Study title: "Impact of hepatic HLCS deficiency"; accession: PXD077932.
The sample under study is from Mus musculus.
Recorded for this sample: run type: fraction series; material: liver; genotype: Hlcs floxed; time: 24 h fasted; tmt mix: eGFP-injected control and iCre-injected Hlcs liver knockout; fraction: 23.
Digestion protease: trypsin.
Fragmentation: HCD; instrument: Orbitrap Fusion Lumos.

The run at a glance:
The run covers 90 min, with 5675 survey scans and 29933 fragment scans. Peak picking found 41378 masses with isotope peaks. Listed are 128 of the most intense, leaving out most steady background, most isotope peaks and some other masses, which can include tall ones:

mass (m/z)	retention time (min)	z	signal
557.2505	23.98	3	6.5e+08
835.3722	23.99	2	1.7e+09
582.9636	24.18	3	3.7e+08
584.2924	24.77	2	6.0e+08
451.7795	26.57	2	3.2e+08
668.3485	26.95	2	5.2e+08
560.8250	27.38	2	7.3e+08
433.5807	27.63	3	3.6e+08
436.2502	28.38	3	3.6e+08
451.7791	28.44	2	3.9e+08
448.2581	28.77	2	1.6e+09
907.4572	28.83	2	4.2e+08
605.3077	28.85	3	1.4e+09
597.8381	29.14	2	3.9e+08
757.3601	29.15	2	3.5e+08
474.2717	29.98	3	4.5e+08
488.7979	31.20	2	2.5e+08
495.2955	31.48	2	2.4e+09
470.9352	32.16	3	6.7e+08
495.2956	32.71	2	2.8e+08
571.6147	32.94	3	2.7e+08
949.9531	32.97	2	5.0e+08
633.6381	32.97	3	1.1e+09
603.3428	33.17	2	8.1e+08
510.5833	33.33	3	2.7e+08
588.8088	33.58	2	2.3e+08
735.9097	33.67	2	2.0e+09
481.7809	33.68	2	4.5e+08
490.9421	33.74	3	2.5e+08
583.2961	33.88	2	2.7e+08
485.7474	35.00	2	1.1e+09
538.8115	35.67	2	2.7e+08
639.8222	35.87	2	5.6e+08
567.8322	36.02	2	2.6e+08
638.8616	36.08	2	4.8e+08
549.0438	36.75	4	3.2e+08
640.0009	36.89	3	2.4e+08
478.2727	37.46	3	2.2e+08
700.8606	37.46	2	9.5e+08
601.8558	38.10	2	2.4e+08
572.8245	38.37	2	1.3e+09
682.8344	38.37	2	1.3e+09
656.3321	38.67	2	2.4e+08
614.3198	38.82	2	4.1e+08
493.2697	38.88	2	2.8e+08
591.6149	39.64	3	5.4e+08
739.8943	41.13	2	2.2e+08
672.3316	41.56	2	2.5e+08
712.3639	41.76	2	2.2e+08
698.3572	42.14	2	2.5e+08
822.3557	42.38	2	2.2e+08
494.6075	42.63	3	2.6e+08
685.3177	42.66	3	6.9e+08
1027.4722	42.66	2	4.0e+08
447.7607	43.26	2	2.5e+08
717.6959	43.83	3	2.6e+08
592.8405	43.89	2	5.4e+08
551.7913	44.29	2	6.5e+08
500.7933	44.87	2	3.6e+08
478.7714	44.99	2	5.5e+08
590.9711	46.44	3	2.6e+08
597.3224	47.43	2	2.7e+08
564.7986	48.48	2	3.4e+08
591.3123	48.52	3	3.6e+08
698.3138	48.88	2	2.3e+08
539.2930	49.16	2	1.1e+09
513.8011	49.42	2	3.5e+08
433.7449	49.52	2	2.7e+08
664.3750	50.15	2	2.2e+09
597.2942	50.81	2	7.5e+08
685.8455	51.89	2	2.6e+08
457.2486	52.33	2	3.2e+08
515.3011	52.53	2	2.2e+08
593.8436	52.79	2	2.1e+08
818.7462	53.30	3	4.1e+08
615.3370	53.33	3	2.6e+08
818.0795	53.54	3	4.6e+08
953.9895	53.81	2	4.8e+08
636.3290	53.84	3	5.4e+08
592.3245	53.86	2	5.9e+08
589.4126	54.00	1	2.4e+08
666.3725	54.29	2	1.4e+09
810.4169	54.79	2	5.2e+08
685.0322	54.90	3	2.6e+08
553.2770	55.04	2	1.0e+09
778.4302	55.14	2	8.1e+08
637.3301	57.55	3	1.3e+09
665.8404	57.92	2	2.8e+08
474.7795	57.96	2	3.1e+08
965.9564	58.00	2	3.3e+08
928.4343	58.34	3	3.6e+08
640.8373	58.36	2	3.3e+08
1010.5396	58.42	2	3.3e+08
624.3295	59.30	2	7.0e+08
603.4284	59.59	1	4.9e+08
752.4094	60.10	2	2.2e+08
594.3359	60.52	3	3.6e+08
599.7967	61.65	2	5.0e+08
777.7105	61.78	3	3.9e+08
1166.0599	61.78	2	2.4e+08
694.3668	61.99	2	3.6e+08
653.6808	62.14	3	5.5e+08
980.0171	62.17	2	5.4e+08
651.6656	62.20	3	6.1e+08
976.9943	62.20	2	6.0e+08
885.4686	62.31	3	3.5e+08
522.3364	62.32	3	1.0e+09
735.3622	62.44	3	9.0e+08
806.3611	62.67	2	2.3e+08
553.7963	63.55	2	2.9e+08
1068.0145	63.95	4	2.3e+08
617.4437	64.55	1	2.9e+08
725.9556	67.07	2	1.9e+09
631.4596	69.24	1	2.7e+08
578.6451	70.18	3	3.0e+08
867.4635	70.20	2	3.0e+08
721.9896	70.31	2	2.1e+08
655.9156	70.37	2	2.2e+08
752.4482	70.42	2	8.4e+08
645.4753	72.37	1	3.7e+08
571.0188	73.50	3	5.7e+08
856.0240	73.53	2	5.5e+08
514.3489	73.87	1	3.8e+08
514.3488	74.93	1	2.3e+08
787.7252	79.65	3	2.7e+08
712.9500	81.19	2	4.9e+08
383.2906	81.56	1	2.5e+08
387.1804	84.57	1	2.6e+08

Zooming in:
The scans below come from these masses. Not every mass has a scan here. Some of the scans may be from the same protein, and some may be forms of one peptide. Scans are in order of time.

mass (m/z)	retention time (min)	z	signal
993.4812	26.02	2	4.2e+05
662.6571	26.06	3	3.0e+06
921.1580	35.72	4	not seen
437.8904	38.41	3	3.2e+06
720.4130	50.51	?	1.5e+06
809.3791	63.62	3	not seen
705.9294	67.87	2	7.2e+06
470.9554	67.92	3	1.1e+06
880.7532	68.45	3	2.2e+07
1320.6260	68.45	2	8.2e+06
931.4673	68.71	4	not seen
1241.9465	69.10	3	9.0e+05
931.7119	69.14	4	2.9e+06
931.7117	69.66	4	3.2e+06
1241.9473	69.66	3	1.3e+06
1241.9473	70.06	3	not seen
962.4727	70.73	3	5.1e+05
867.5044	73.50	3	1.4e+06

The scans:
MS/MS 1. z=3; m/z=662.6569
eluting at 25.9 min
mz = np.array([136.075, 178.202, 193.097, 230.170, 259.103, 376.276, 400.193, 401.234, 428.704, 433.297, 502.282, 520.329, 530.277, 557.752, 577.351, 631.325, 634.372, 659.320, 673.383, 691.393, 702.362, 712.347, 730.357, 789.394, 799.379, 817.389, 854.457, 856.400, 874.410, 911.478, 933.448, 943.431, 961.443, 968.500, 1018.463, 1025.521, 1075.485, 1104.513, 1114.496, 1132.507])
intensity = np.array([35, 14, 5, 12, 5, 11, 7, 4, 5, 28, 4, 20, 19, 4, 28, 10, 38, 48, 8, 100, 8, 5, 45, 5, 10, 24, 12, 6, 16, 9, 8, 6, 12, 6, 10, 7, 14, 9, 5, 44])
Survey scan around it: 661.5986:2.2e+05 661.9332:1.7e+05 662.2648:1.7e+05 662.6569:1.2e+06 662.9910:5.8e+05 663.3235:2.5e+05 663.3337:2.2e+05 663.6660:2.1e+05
Labelled peaks:
* 376.276 = y1
* 433.297 = y2
* 520.329 = y3
* 577.351 = y4
* 634.372 = y5
* 691.393 = y6
* 854.457 = y7
* 911.478 = y8
* 968.500 = y9
* 1025.521 = y10
* 401.234 = b3
* 530.277 = b4
* 659.320 = b5
* 730.357 = b6
* 817.389 = b7
* 874.410 = b8
* 961.443 = b9
* 1018.463 = b10
* 1075.485 = b11
* 1132.507 = b12
* 673.383 = y6-H2O
* 712.347 = b6-H2O
* 799.379 = b7-H2O
* 856.400 = b8-H2O
* 943.431 = b9-H2O
* 1114.496 = b12-H2O
* 502.282 = a4
* 631.325 = a5
* 702.362 = a6
* 789.394 = a7
* 933.448 = a9
* 1104.513 = a12
* 259.103 = int(GSGG)
* 136.075 = Imm-Y
* 230.170 = cleaved tag
Proposed sequence: (tmt)-GGGEEASGSGGGYGGGSGK(tmt) - 99%
From: Keratin, type I cytoskeletal 9 (KRT9, P35527, Homo sapiens) (or a close relative), a common contaminant

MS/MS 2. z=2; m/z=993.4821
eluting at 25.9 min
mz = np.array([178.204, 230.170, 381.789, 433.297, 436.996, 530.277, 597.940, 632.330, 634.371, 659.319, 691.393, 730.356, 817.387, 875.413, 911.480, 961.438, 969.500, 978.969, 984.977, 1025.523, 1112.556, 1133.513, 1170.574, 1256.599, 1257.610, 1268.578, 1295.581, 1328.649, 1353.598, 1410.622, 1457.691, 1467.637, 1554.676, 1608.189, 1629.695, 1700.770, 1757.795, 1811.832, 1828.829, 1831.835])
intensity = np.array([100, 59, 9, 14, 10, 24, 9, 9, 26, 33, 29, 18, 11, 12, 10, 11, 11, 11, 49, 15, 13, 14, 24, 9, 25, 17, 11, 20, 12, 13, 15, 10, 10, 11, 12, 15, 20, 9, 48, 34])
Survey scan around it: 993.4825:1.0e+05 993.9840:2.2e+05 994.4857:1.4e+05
Same neutral mass as scan 1, at another charge and at about the same time. Recurring here: scan 1's b6, b7, b9, y2, y5, y6, y8 and y10.
Labelled peaks:
* 433.297 = y2
* 634.371 = y5
* 691.393 = y6
* 911.480 = y8
* 1025.523 = y10
* 1112.556 = y11
* 1256.599 = y13
* 530.277 = b4
* 659.319 = b5
* 730.356 = b6
* 817.387 = b7
* 961.438 = b9
* 1295.581 = b13
* 984.977 = p-NH3++
* 230.170 = cleaved tag
Proposed sequence: (tmt)-GGGEEASGSGGGYGGGSGK(tmt) - 99%
From: Keratin, type I cytoskeletal 9 (KRT9, P35527, Homo sapiens) (or a close relative), a common contaminant

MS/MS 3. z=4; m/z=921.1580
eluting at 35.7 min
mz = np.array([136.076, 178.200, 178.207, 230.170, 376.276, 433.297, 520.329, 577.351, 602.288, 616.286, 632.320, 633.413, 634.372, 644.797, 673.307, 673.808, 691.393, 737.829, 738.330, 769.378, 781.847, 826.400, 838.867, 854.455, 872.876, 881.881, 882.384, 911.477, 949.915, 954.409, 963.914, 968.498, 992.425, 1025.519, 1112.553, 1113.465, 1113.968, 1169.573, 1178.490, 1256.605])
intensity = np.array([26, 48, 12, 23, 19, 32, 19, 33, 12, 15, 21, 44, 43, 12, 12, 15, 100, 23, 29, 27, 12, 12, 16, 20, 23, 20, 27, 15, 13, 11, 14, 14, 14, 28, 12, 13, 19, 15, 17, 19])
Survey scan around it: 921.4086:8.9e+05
Compared with scan 2, this peptide measures about 1695.65 Da heavier. Shared peaks include that scan's y2, y5, y6, y8, y10, y11 and y13.
Labelled peaks:
* 376.276 = y1
* 433.297 = y2
* 520.329 = y3
* 577.351 = y4
* 634.372 = y5
* 691.393 = y6
* 854.455 = y7
* 911.477 = y8
* 968.498 = y9
* 1025.519 = y10
* 1112.553 = y11
* 1169.573 = y12
* 1256.605 = y13
* 632.320 = b6
* 769.378 = b7
* 826.400 = b8
* 616.286 = b13++
* 644.797 = b14++
* 673.307 = b15++
* 737.829 = b16++
* 881.881 = b20++
* 1113.465 = b25++
* 872.876 = b20-H2O++
* 954.409 = b21-H2O++
* 136.076 = Imm-Y
* 230.170 = cleaved tag
* 673.808 = b15++ iso1
* 738.330 = b16++ iso1
* 882.384 = b20++ iso1
* 1113.968 = b25++ iso1
Proposed sequence: (tmt)-GGSGGSHGGGSGFGGESGGSYGGGEEASGSGGGYGGGSGK(tmt) - 99%
From: Keratin, type I cytoskeletal 9 (KRT9, P35527, Homo sapiens) (or a close relative), a common contaminant

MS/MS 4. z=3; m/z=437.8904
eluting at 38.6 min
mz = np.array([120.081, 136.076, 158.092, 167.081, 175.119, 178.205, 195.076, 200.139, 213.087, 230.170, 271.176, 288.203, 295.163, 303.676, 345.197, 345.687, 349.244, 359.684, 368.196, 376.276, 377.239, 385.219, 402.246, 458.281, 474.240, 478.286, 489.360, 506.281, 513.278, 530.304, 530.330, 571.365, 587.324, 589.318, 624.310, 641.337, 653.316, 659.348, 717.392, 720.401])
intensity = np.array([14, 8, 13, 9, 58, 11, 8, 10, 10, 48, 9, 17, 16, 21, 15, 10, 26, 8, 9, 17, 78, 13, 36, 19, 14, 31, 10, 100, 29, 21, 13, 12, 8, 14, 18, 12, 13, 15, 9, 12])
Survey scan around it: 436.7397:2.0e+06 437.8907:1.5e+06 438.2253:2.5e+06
Labelled peaks:
* 175.119 = y1
* 288.203 = y2
* 402.246 = y3
* 530.304 = y4
* 659.348 = y5
* 377.239 = b1
* 506.281 = b2
* 653.316 = b3
* 158.092 = y1-NH3
* 271.176 = y2-NH3
* 385.219 = y3-NH3
* 513.278 = y4-NH3
* 641.337 = y5-H2O
* 589.318 = b3-CH4SO
* 349.244 = a1
* 478.286 = a2
* 120.081 = Imm-F
* 230.170 = cleaved tag
Proposed sequence: (tmt)-FEM(ox)EQNLR - 99%
From: Keratin, type I cytoskeletal 9 (KRT9, P35527, Homo sapiens) (or a close relative), a common contaminant

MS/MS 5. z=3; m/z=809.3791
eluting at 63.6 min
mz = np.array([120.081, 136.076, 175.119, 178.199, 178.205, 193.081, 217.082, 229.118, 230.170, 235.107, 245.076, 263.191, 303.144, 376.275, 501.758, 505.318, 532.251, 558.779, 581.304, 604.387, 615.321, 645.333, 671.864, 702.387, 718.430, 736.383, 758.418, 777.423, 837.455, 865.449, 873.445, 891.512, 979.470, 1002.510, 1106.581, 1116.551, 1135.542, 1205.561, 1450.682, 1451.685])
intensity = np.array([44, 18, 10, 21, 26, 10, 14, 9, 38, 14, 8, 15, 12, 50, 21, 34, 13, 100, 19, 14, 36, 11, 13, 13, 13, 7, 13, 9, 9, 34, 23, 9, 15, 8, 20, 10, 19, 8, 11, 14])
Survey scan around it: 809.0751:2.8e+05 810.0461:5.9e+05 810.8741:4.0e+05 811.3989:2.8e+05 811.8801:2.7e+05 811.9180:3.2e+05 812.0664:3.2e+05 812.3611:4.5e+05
Labelled peaks:
* 193.081 = y2
* 702.387 = b4
* 865.449 = b5
* 1002.510 = b6
* 501.758 = b6++
* 1116.551 = b7
* 558.779 = b7++
* 615.321 = b8++
* 671.864 = b9++
* 736.383 = b10++
* 979.470 = b15++
* 837.455 = a5
* 217.082 = int(ES)
* 245.076 = int(ED)
* 120.081 = Imm-F
* 136.076 = Imm-Y
* 230.170 = cleaved tag
Proposed sequence: (tmt)-EIETYHNLLEGGQEDFESS - 99%
From: Keratin, type I cytoskeletal 9 (KRT9, P35527, Homo sapiens) (or a close relative), a common contaminant

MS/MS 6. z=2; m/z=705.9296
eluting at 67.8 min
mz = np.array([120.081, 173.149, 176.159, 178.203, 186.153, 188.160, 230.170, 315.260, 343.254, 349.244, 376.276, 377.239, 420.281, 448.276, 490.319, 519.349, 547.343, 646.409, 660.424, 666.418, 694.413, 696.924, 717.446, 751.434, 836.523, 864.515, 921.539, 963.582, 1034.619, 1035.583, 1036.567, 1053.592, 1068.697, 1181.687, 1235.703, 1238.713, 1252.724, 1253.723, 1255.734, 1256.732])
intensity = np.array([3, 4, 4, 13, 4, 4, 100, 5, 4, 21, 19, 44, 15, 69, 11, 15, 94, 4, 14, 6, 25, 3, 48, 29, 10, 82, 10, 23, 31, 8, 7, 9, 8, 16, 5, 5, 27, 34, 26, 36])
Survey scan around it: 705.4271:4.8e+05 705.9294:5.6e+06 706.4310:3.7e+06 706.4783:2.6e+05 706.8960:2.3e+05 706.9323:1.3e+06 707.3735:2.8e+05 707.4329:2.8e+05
Labelled peaks:
* 376.276 = y1
* 490.319 = y2
* 660.424 = y4
* 717.446 = y5
* 963.582 = y7
* 1034.619 = y8
* 377.239 = b1
* 448.276 = b2
* 547.343 = b3
* 694.413 = b4
* 751.434 = b5
* 864.515 = b6
* 921.539 = b7
* 1035.583 = b8
* 349.244 = a1
* 420.281 = a2
* 519.349 = a3
* 666.418 = a4
* 836.523 = a6
* 696.924 = p-H2O++
* 120.081 = Imm-F
* 230.170 = cleaved tag
Proposed sequence: (tmt)-FAVFGLGNK(tmt) - 99%
From: NADPH--cytochrome P450 reductase (Por, P37040)

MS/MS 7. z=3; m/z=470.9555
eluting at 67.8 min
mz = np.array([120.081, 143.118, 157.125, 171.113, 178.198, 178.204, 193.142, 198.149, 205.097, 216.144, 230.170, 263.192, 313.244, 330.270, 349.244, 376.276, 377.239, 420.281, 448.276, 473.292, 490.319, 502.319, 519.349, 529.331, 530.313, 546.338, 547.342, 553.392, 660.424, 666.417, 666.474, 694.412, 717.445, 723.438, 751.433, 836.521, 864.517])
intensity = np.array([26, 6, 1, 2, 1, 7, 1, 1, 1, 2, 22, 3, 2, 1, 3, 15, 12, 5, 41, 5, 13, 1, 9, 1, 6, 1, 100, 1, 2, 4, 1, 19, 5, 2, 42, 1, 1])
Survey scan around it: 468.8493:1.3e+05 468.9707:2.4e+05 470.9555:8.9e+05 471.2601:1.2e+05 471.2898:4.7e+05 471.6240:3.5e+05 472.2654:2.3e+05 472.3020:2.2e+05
Same neutral mass as scan 6, in a different charge state and at about the same time. Shared peaks include that scan's b3, b4, b5, b6, y1, y2, y4 and y5.
Labelled peaks:
* 376.276 = y1
* 490.319 = y2
* 660.424 = y4
* 717.445 = y5
* 377.239 = b1
* 448.276 = b2
* 547.342 = b3
* 694.412 = b4
* 751.433 = b5
* 864.517 = b6
* 473.292 = y2-NH3
* 530.313 = y3-NH3
* 529.331 = b3-H2O
* 349.244 = a1
* 420.281 = a2
* 519.349 = a3
* 666.417 = a4
* 723.438 = a5
* 836.521 = a6
* 143.118 = int(AV-CO)
* 171.113 = int(AV)
* 205.097 = int(FG)
* 120.081 = Imm-F
* 230.170 = cleaved tag
Proposed sequence: (tmt)-FAVFGLGNK(tmt) - 99%
From: NADPH--cytochrome P450 reductase (Por, P37040)

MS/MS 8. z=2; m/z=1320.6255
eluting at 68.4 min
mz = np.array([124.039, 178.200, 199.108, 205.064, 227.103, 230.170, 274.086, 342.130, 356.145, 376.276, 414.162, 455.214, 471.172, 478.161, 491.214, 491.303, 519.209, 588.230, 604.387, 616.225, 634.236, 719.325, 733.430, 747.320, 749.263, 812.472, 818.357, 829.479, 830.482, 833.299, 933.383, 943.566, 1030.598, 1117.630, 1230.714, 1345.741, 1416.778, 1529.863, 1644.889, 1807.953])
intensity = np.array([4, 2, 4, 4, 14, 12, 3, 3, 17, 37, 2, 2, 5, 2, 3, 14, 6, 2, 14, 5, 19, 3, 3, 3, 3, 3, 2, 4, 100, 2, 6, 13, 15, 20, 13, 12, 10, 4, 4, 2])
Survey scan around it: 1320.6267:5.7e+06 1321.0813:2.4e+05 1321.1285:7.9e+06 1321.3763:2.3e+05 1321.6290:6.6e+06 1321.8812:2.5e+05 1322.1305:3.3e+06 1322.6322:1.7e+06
Labelled peaks:
* 376.276 = y1
* 491.303 = y2
* 604.387 = y3
* 733.430 = y4
* 830.482 = y5
* 943.566 = y6
* 1030.598 = y7
* 1117.630 = y8
* 1230.714 = y9
* 1345.741 = y10
* 1416.778 = y11
* 1529.863 = y12
* 1644.889 = y13
* 1807.953 = y14
* 205.064 = b2
* 478.161 = b5
* 833.299 = b8
* 812.472 = y5-H2O
* 274.086 = b3-H2O
* 414.162 = b5-CH4SO
* 199.108 = int(PE-CO)
* 227.103 = int(PE)
* 342.130 = int(DPE)
* 356.145 = int(PEE)
* 455.214 = int(PEID)
* 471.172 = int(DPEE)
* 519.209 = int(PEEY)
* 634.236 = int(PEEYD)
* 747.320 = int(PEEYDL)
* 230.170 = cleaved tag
Proposed sequence: GM(ox)SADPEEYDLADLSSLPEIDK(tmt) - 99%
From: NADPH--cytochrome P450 reductase (Por, P37040)

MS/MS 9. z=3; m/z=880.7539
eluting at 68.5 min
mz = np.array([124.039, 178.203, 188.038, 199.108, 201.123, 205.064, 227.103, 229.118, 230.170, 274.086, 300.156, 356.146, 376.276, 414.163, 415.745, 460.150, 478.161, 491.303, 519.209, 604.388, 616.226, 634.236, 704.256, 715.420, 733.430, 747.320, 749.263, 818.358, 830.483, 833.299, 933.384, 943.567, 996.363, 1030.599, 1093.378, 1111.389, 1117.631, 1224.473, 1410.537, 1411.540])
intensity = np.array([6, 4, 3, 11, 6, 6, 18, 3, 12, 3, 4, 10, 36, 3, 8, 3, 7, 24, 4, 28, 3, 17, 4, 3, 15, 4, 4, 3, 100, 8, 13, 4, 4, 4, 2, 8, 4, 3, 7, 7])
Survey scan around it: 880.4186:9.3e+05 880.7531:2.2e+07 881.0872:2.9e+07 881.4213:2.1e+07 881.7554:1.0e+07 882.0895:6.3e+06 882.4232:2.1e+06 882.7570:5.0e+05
Same neutral mass as scan 8, at another charge and at about the same time. Recurring here: that scan's y1, y2, y3, y4, y5, y6, y7 and y8.
Labelled peaks:
* 376.276 = y1
* 491.303 = y2
* 604.388 = y3
* 733.430 = y4
* 830.483 = y5
* 415.745 = y5++
* 943.567 = y6
* 1030.599 = y7
* 1117.631 = y8
* 205.064 = b2
* 478.161 = b5
* 704.256 = b7
* 833.299 = b8
* 996.363 = b9
* 1111.389 = b10
* 1224.473 = b11
* 1410.537 = b13
* 715.420 = y4-H2O
* 274.086 = b3-H2O
* 414.163 = b5-CH4SO
* 460.150 = b5-H2O
* 1093.378 = b10-H2O
* 199.108 = int(PE-CO)
* 201.123 = int(LS)
* 227.103 = int(PE)
* 229.118 = int(DL)
* 300.156 = int(DLA)
* 356.146 = int(PEE)
* 519.209 = int(PEEY)
* 634.236 = int(PEEYD)
* 747.320 = int(PEEYDL)
* 230.170 = cleaved tag
* 1411.540 = b13 iso1
Proposed sequence: GM(ox)SADPEEYDLADLSSLPEIDK(tmt) - 99%
From: NADPH--cytochrome P450 reductase (Por, P37040)

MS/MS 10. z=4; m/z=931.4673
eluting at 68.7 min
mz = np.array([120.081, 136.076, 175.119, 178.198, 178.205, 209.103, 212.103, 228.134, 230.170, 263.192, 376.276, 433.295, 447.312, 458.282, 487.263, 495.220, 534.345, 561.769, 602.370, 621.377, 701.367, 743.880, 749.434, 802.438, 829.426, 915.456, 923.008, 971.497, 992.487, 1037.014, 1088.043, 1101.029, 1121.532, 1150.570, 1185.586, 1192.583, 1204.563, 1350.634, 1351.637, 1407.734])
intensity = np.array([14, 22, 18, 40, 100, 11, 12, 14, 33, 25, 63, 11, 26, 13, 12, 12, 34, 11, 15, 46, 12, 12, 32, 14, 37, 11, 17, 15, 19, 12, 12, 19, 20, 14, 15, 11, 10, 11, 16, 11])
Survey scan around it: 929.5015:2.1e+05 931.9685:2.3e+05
Labelled peaks:
* 376.276 = y1
* 447.312 = y2
* 534.345 = y3
* 621.377 = y4
* 749.434 = y5
* 458.282 = b2
* 701.367 = b4
* 829.426 = b5
* 992.487 = b6
* 1121.532 = b7
* 1350.634 = b9
* 1101.029 = b16++
* 1150.570 = b17++
* 1204.563 = b8-H2O
* 228.134 = int(VQ)
* 495.220 = int(EHEV)
* 136.076 = Imm-Y
* 230.170 = cleaved tag
* 1351.637 = b9 iso1
Proposed sequence: (tmt)-DIENQYETQITQIEHEVSSSGQEVQSSAK(tmt) - 90%
From: Keratin, type I cytoskeletal 9 (KRT9, P35527, Homo sapiens) (or a close relative), a common contaminant

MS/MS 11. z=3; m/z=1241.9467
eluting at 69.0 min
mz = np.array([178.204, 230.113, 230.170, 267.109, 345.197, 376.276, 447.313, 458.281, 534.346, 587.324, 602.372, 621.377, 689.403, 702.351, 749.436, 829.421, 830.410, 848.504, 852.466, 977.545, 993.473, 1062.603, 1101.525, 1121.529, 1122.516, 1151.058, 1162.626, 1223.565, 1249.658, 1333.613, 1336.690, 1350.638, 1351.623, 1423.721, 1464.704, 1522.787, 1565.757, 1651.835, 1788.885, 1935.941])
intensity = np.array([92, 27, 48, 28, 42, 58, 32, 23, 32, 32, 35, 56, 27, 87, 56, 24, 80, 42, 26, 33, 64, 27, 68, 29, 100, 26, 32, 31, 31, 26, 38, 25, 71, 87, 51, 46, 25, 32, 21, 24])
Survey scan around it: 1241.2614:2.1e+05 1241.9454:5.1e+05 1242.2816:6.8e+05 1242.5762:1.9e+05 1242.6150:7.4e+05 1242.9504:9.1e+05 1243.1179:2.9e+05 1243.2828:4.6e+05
Compared with scan 10, the neutral mass is about 0.98 Da heavier. Recurring here: scan 10's b2, y1, y2, y3, y4 and y5. Moved by the same mass: that scan's b4 to 702.351, b5 to 830.410, b6 to 993.473, b7 to 1122.516, b9 to 1351.623.
Labelled peaks:
* 376.276 = y1
* 447.313 = y2
* 534.346 = y3
* 621.377 = y4
* 749.436 = y5
* 848.504 = y6
* 977.545 = y7
* 1162.626 = y9
* 1249.658 = y10
* 1336.690 = y11
* 1423.721 = y12
* 1522.787 = y13
* 1651.835 = y14
* 1788.885 = y15
* 345.197 = b1
* 458.281 = b2
* 587.324 = b3
* 702.351 = b4
* 830.410 = b5
* 993.473 = b6
* 1122.516 = b7
* 1223.565 = b8
* 1351.623 = b9
* 1464.704 = b10
* 1565.757 = b11
* 1935.941 = b14
* 1101.525 = b16++
* 1151.058 = b17++
* 1333.613 = b9-H2O
* 230.113 = int(TQ)
* 267.109 = int(EH)
* 230.170 = cleaved tag
Proposed sequence: (tmt)-DIEN(deam)QYETQITQIEHEVSSSGQEVQSSAK(tmt) - 99%
From: Keratin, type I cytoskeletal 9 (KRT9, P35527, Homo sapiens) (or a close relative), a common contaminant

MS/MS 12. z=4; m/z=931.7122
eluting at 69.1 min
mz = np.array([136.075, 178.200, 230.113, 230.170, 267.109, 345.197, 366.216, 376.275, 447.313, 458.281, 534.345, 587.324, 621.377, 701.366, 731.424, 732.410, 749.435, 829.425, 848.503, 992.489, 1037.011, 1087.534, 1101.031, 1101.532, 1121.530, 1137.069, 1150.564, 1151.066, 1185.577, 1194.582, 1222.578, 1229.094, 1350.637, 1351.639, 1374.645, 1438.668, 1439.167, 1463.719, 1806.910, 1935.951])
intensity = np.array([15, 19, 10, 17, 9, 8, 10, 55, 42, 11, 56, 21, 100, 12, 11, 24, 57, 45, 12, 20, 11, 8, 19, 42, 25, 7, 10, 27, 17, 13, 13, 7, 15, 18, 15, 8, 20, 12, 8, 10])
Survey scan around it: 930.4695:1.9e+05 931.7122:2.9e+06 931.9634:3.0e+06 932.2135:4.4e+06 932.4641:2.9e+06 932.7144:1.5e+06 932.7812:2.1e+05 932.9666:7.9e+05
Same neutral mass as scan 11, in a different charge state and at about the same time. A modification may sit on another residue here, which would move the fragments between the two sites. The peaks in common include that scan's b16++, b17++, y1, y2, y3, y4, y5 and y6.
Labelled peaks:
* 376.275 = y1
* 447.313 = y2
* 534.345 = y3
* 621.377 = y4
* 749.435 = y5
* 848.503 = y6
* 345.197 = b1
* 458.281 = b2
* 587.324 = b3
* 701.366 = b4
* 829.425 = b5
* 992.489 = b6
* 1121.530 = b7
* 1222.578 = b8
* 1350.637 = b9
* 1463.719 = b10
* 1806.910 = b13
* 1935.951 = b14
* 1037.011 = b15++
* 1101.532 = b16++
* 1151.066 = b17++
* 1194.582 = b18++
* 1438.668 = b23++
* 731.424 = y5-H2O
* 732.410 = y5-NH3
* 366.216 = y5-H2O++
* 1185.577 = b18-H2O++
* 1229.094 = b19-H2O++
* 230.113 = int(TQ)
* 267.109 = int(EH)
* 136.075 = Imm-Y
* 230.170 = cleaved tag
* 1351.639 = b9 iso1
* 1439.167 = b23++ iso1
Proposed sequence: (tmt)-DIENQYETQITQ(deam)IEHEVSSSGQEVQSSAK(tmt) - 70%; (tmt)-DIENQYETQITQIEHEVSSSGQ(deam)EVQSSAK(tmt) - 20%
From: Keratin, type I cytoskeletal 9 (KRT9, P35527, Homo sapiens) (or a close relative), a common contaminant

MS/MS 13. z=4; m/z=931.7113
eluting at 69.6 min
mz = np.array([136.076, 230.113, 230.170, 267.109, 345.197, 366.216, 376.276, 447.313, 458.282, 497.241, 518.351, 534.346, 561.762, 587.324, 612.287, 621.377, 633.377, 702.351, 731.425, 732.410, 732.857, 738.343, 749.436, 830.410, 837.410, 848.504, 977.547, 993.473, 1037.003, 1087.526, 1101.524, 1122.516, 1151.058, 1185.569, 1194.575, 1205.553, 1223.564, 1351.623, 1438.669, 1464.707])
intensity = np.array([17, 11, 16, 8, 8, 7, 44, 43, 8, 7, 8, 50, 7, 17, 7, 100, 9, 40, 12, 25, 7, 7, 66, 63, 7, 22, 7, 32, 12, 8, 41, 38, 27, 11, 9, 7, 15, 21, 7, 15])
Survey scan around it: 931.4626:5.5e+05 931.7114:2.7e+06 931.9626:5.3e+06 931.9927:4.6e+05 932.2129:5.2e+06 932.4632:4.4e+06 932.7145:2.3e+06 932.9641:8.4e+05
Same neutral mass as scan 11, at another charge. Recurring here: scan 11's b17++, y1, y2, y3, y4, y5, y6 and y7.
Labelled peaks:
* 376.276 = y1
* 447.313 = y2
* 534.346 = y3
* 621.377 = y4
* 749.436 = y5
* 848.504 = y6
* 977.547 = y7
* 345.197 = b1
* 458.282 = b2
* 587.324 = b3
* 702.351 = b4
* 830.410 = b5
* 993.473 = b6
* 1122.516 = b7
* 1223.564 = b8
* 1351.623 = b9
* 1464.707 = b10
* 1037.003 = b15++
* 1101.524 = b16++
* 1151.058 = b17++
* 1194.575 = b18++
* 1438.669 = b23++
* 731.425 = y5-H2O
* 732.410 = y5-NH3
* 366.216 = y5-H2O++
* 1205.553 = b8-H2O
* 1185.569 = b18-H2O++
* 230.113 = int(TQ)
* 267.109 = int(EH)
* 136.076 = Imm-Y
* 230.170 = cleaved tag
Proposed sequence: (tmt)-DIEN(deam)QYETQITQIEHEVSSSGQEVQSSAK(tmt) - 99%
From: Keratin, type I cytoskeletal 9 (KRT9, P35527, Homo sapiens) (or a close relative), a common contaminant

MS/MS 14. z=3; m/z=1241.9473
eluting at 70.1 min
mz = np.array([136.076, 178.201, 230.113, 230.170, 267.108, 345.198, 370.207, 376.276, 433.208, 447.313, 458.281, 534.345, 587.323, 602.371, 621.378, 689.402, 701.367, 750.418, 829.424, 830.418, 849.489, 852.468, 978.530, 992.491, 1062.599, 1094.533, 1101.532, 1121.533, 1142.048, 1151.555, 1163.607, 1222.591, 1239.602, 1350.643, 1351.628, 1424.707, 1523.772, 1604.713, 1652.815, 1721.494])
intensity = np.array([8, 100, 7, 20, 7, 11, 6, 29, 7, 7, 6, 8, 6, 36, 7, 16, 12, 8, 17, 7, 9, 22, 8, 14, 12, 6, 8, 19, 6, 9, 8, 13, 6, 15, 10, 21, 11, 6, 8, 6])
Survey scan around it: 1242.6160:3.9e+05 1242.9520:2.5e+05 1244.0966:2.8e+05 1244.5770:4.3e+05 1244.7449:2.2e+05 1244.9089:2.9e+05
Same precursor as scan 11. A modification may sit on another residue here, which would move the fragments between the two sites. Recurring here: scan 11's b1, b2, b3, y1, y2, y3 and y4.
Labelled peaks:
* 376.276 = y1
* 447.313 = y2
* 534.345 = y3
* 621.378 = y4
* 750.418 = y5
* 849.489 = y6
* 978.530 = y7
* 1163.607 = y9
* 1424.707 = y12
* 1523.772 = y13
* 1652.815 = y14
* 345.198 = b1
* 458.281 = b2
* 587.323 = b3
* 701.367 = b4
* 829.424 = b5
* 992.491 = b6
* 1121.533 = b7
* 1350.643 = b9
* 1142.048 = b17-NH3++
* 230.113 = int(TQ)
* 267.108 = int(EH)
* 136.076 = Imm-Y
* 230.170 = cleaved tag
Proposed sequence: (tmt)-DIENQYETQITQIEHEVSSSGQEVQ(deam)SSAK(tmt) - 99%
From: Keratin, type I cytoskeletal 9 (KRT9, P35527, Homo sapiens) (or a close relative), a common contaminant

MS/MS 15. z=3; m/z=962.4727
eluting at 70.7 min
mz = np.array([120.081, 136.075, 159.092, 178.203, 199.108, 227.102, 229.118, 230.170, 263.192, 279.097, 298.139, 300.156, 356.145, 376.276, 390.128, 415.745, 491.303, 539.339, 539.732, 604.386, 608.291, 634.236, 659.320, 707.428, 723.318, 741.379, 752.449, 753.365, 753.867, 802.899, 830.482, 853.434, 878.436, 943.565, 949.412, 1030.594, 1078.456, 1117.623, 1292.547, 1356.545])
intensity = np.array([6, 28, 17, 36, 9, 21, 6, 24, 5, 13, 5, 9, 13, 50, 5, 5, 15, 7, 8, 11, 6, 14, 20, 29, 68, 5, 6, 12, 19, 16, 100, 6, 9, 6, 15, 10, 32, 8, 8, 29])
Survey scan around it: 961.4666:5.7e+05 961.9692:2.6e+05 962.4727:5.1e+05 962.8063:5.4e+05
Compared with scan 9, this peptide measures about 245.16 Da heavier. The peaks in common include that scan's y1, y2, y3, y5, y5++, y6, y7 and y8. Moved by the same mass: that scan's b5 to 723.318, b7 to 949.412, b8 to 1078.456, b10 to 1356.545.
Labelled peaks:
* 376.276 = y1
* 491.303 = y2
* 604.386 = y3
* 830.482 = y5
* 415.745 = y5++
* 943.565 = y6
* 1030.594 = y7
* 1117.623 = y8
* 608.291 = b4
* 723.318 = b5
* 949.412 = b7
* 1078.456 = b8
* 1356.545 = b10
* 199.108 = int(PE-CO)
* 227.102 = int(PE)
* 229.118 = int(DL)
* 279.097 = int(YD)
* 300.156 = int(DLA)
* 356.145 = int(PEE)
* 634.236 = int(PEEYD)
* 136.075 = Imm-Y
* 230.170 = cleaved tag
Proposed sequence: (tmt)-GM(diox)SADPEEYDLADLSSLPEIDK(tmt) - 85%; something unlisted - 15%
From: NADPH--cytochrome P450 reductase (Por, P37040)

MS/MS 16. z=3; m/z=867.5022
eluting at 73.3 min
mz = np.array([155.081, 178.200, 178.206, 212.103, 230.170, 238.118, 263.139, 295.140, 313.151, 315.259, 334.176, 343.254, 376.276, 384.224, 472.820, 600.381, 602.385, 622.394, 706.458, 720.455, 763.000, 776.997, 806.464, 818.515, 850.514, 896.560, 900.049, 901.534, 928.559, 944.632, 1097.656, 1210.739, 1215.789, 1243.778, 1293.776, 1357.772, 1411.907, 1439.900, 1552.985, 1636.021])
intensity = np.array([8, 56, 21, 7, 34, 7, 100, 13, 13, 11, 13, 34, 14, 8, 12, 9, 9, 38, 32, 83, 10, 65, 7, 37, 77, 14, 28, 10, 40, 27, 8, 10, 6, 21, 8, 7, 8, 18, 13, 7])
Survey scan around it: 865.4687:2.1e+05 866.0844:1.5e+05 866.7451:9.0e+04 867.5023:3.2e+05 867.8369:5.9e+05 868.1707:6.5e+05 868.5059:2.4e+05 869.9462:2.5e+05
Labelled peaks:
* 263.139 = y2
* 334.176 = y3
* 343.254 = b1
* 944.632 = b4
* 472.820 = b4++
* 1243.778 = b7
* 622.394 = b7++
* 1439.900 = b9
* 720.455 = b9++
* 1552.985 = b10
* 776.997 = b10++
* 850.514 = b11++
* 900.049 = b12++
* 928.559 = b13++
* 1636.021 = b11-CH4SO
* 315.259 = a1
* 1215.789 = a7
* 1411.907 = a9
* 155.081 = int(GP)
* 212.103 = int(GPG)
* 313.151 = int(GPGT)
* 602.385 = int(PFK(tmt))
* 901.534 = int(PFK(tmt)PTT)
* 230.170 = cleaved tag
Proposed sequence: (tmt)-LPFK(tmt)PTTPVIM(ox)VGPGTGVAPF - 99%
From: NADPH--cytochrome P450 reductase (Por, P37040)

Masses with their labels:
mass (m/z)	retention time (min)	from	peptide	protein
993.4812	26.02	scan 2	(tmt)-GGGEEASGSGGGYGGGSGK(tmt)	KRT9 of Homo sapiens (or a close relative), a contaminant
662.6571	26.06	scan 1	(tmt)-GGGEEASGSGGGYGGGSGK(tmt)	KRT9 of Homo sapiens (or a close relative), a contaminant
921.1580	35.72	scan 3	(tmt)-GGSGGSHGGGSGFGGESGGSYGGGEEASGSGGGYGGGSGK(tmt)	KRT9 of Homo sapiens (or a close relative), a contaminant
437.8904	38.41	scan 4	(tmt)-FEM(ox)EQNLR	KRT9 of Homo sapiens (or a close relative), a contaminant
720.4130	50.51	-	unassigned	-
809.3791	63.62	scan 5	(tmt)-EIETYHNLLEGGQEDFESS	KRT9 of Homo sapiens (or a close relative), a contaminant
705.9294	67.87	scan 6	(tmt)-FAVFGLGNK(tmt)	Por
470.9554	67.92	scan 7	(tmt)-FAVFGLGNK(tmt)	Por
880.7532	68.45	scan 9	GM(ox)SADPEEYDLADLSSLPEIDK(tmt)	Por
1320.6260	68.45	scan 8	GM(ox)SADPEEYDLADLSSLPEIDK(tmt)	Por
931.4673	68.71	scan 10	(tmt)-DIENQYETQITQIEHEVSSSGQEVQSSAK(tmt)	KRT9 of Homo sapiens (or a close relative), a contaminant
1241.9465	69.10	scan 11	(tmt)-DIEN(deam)QYETQITQIEHEVSSSGQEVQSSAK(tmt)	KRT9 of Homo sapiens (or a close relative), a contaminant
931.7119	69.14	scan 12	(tmt)-DIENQYETQITQ(deam)IEHEVSSSGQEVQSSAK(tmt) (site uncertain)	KRT9 of Homo sapiens (or a close relative), a contaminant
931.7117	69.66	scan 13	(tmt)-DIEN(deam)QYETQITQIEHEVSSSGQEVQSSAK(tmt)	KRT9 of Homo sapiens (or a close relative), a contaminant
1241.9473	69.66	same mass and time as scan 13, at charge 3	(tmt)-DIEN(deam)QYETQITQIEHEVSSSGQEVQSSAK(tmt)	KRT9 of Homo sapiens (or a close relative), a contaminant
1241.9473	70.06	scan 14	(tmt)-DIENQYETQITQIEHEVSSSGQEVQ(deam)SSAK(tmt)	KRT9 of Homo sapiens (or a close relative), a contaminant
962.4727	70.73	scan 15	(tmt)-GM(diox)SADPEEYDLADLSSLPEIDK(tmt)	Por
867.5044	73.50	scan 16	(tmt)-LPFK(tmt)PTTPVIM(ox)VGPGTGVAPF	Por

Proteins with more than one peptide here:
- Scans 1, 2, 3, 4, 5, 10, 11, 12, 13 and 14: 5 peptides of Keratin, type I cytoskeletal 9 (KRT9, P35527, Homo sapiens), a common contaminant. These scans cover residues 243-250, 340-368, 450-468 and 580-619 of its 623 residues.
- Scans 6, 7, 8, 9, 15 and 16: 3 peptides of NADPH--cytochrome P450 reductase (Por, P37040). These scans cover residues 109-130, 168-176 and 520-540 of its 678 residues.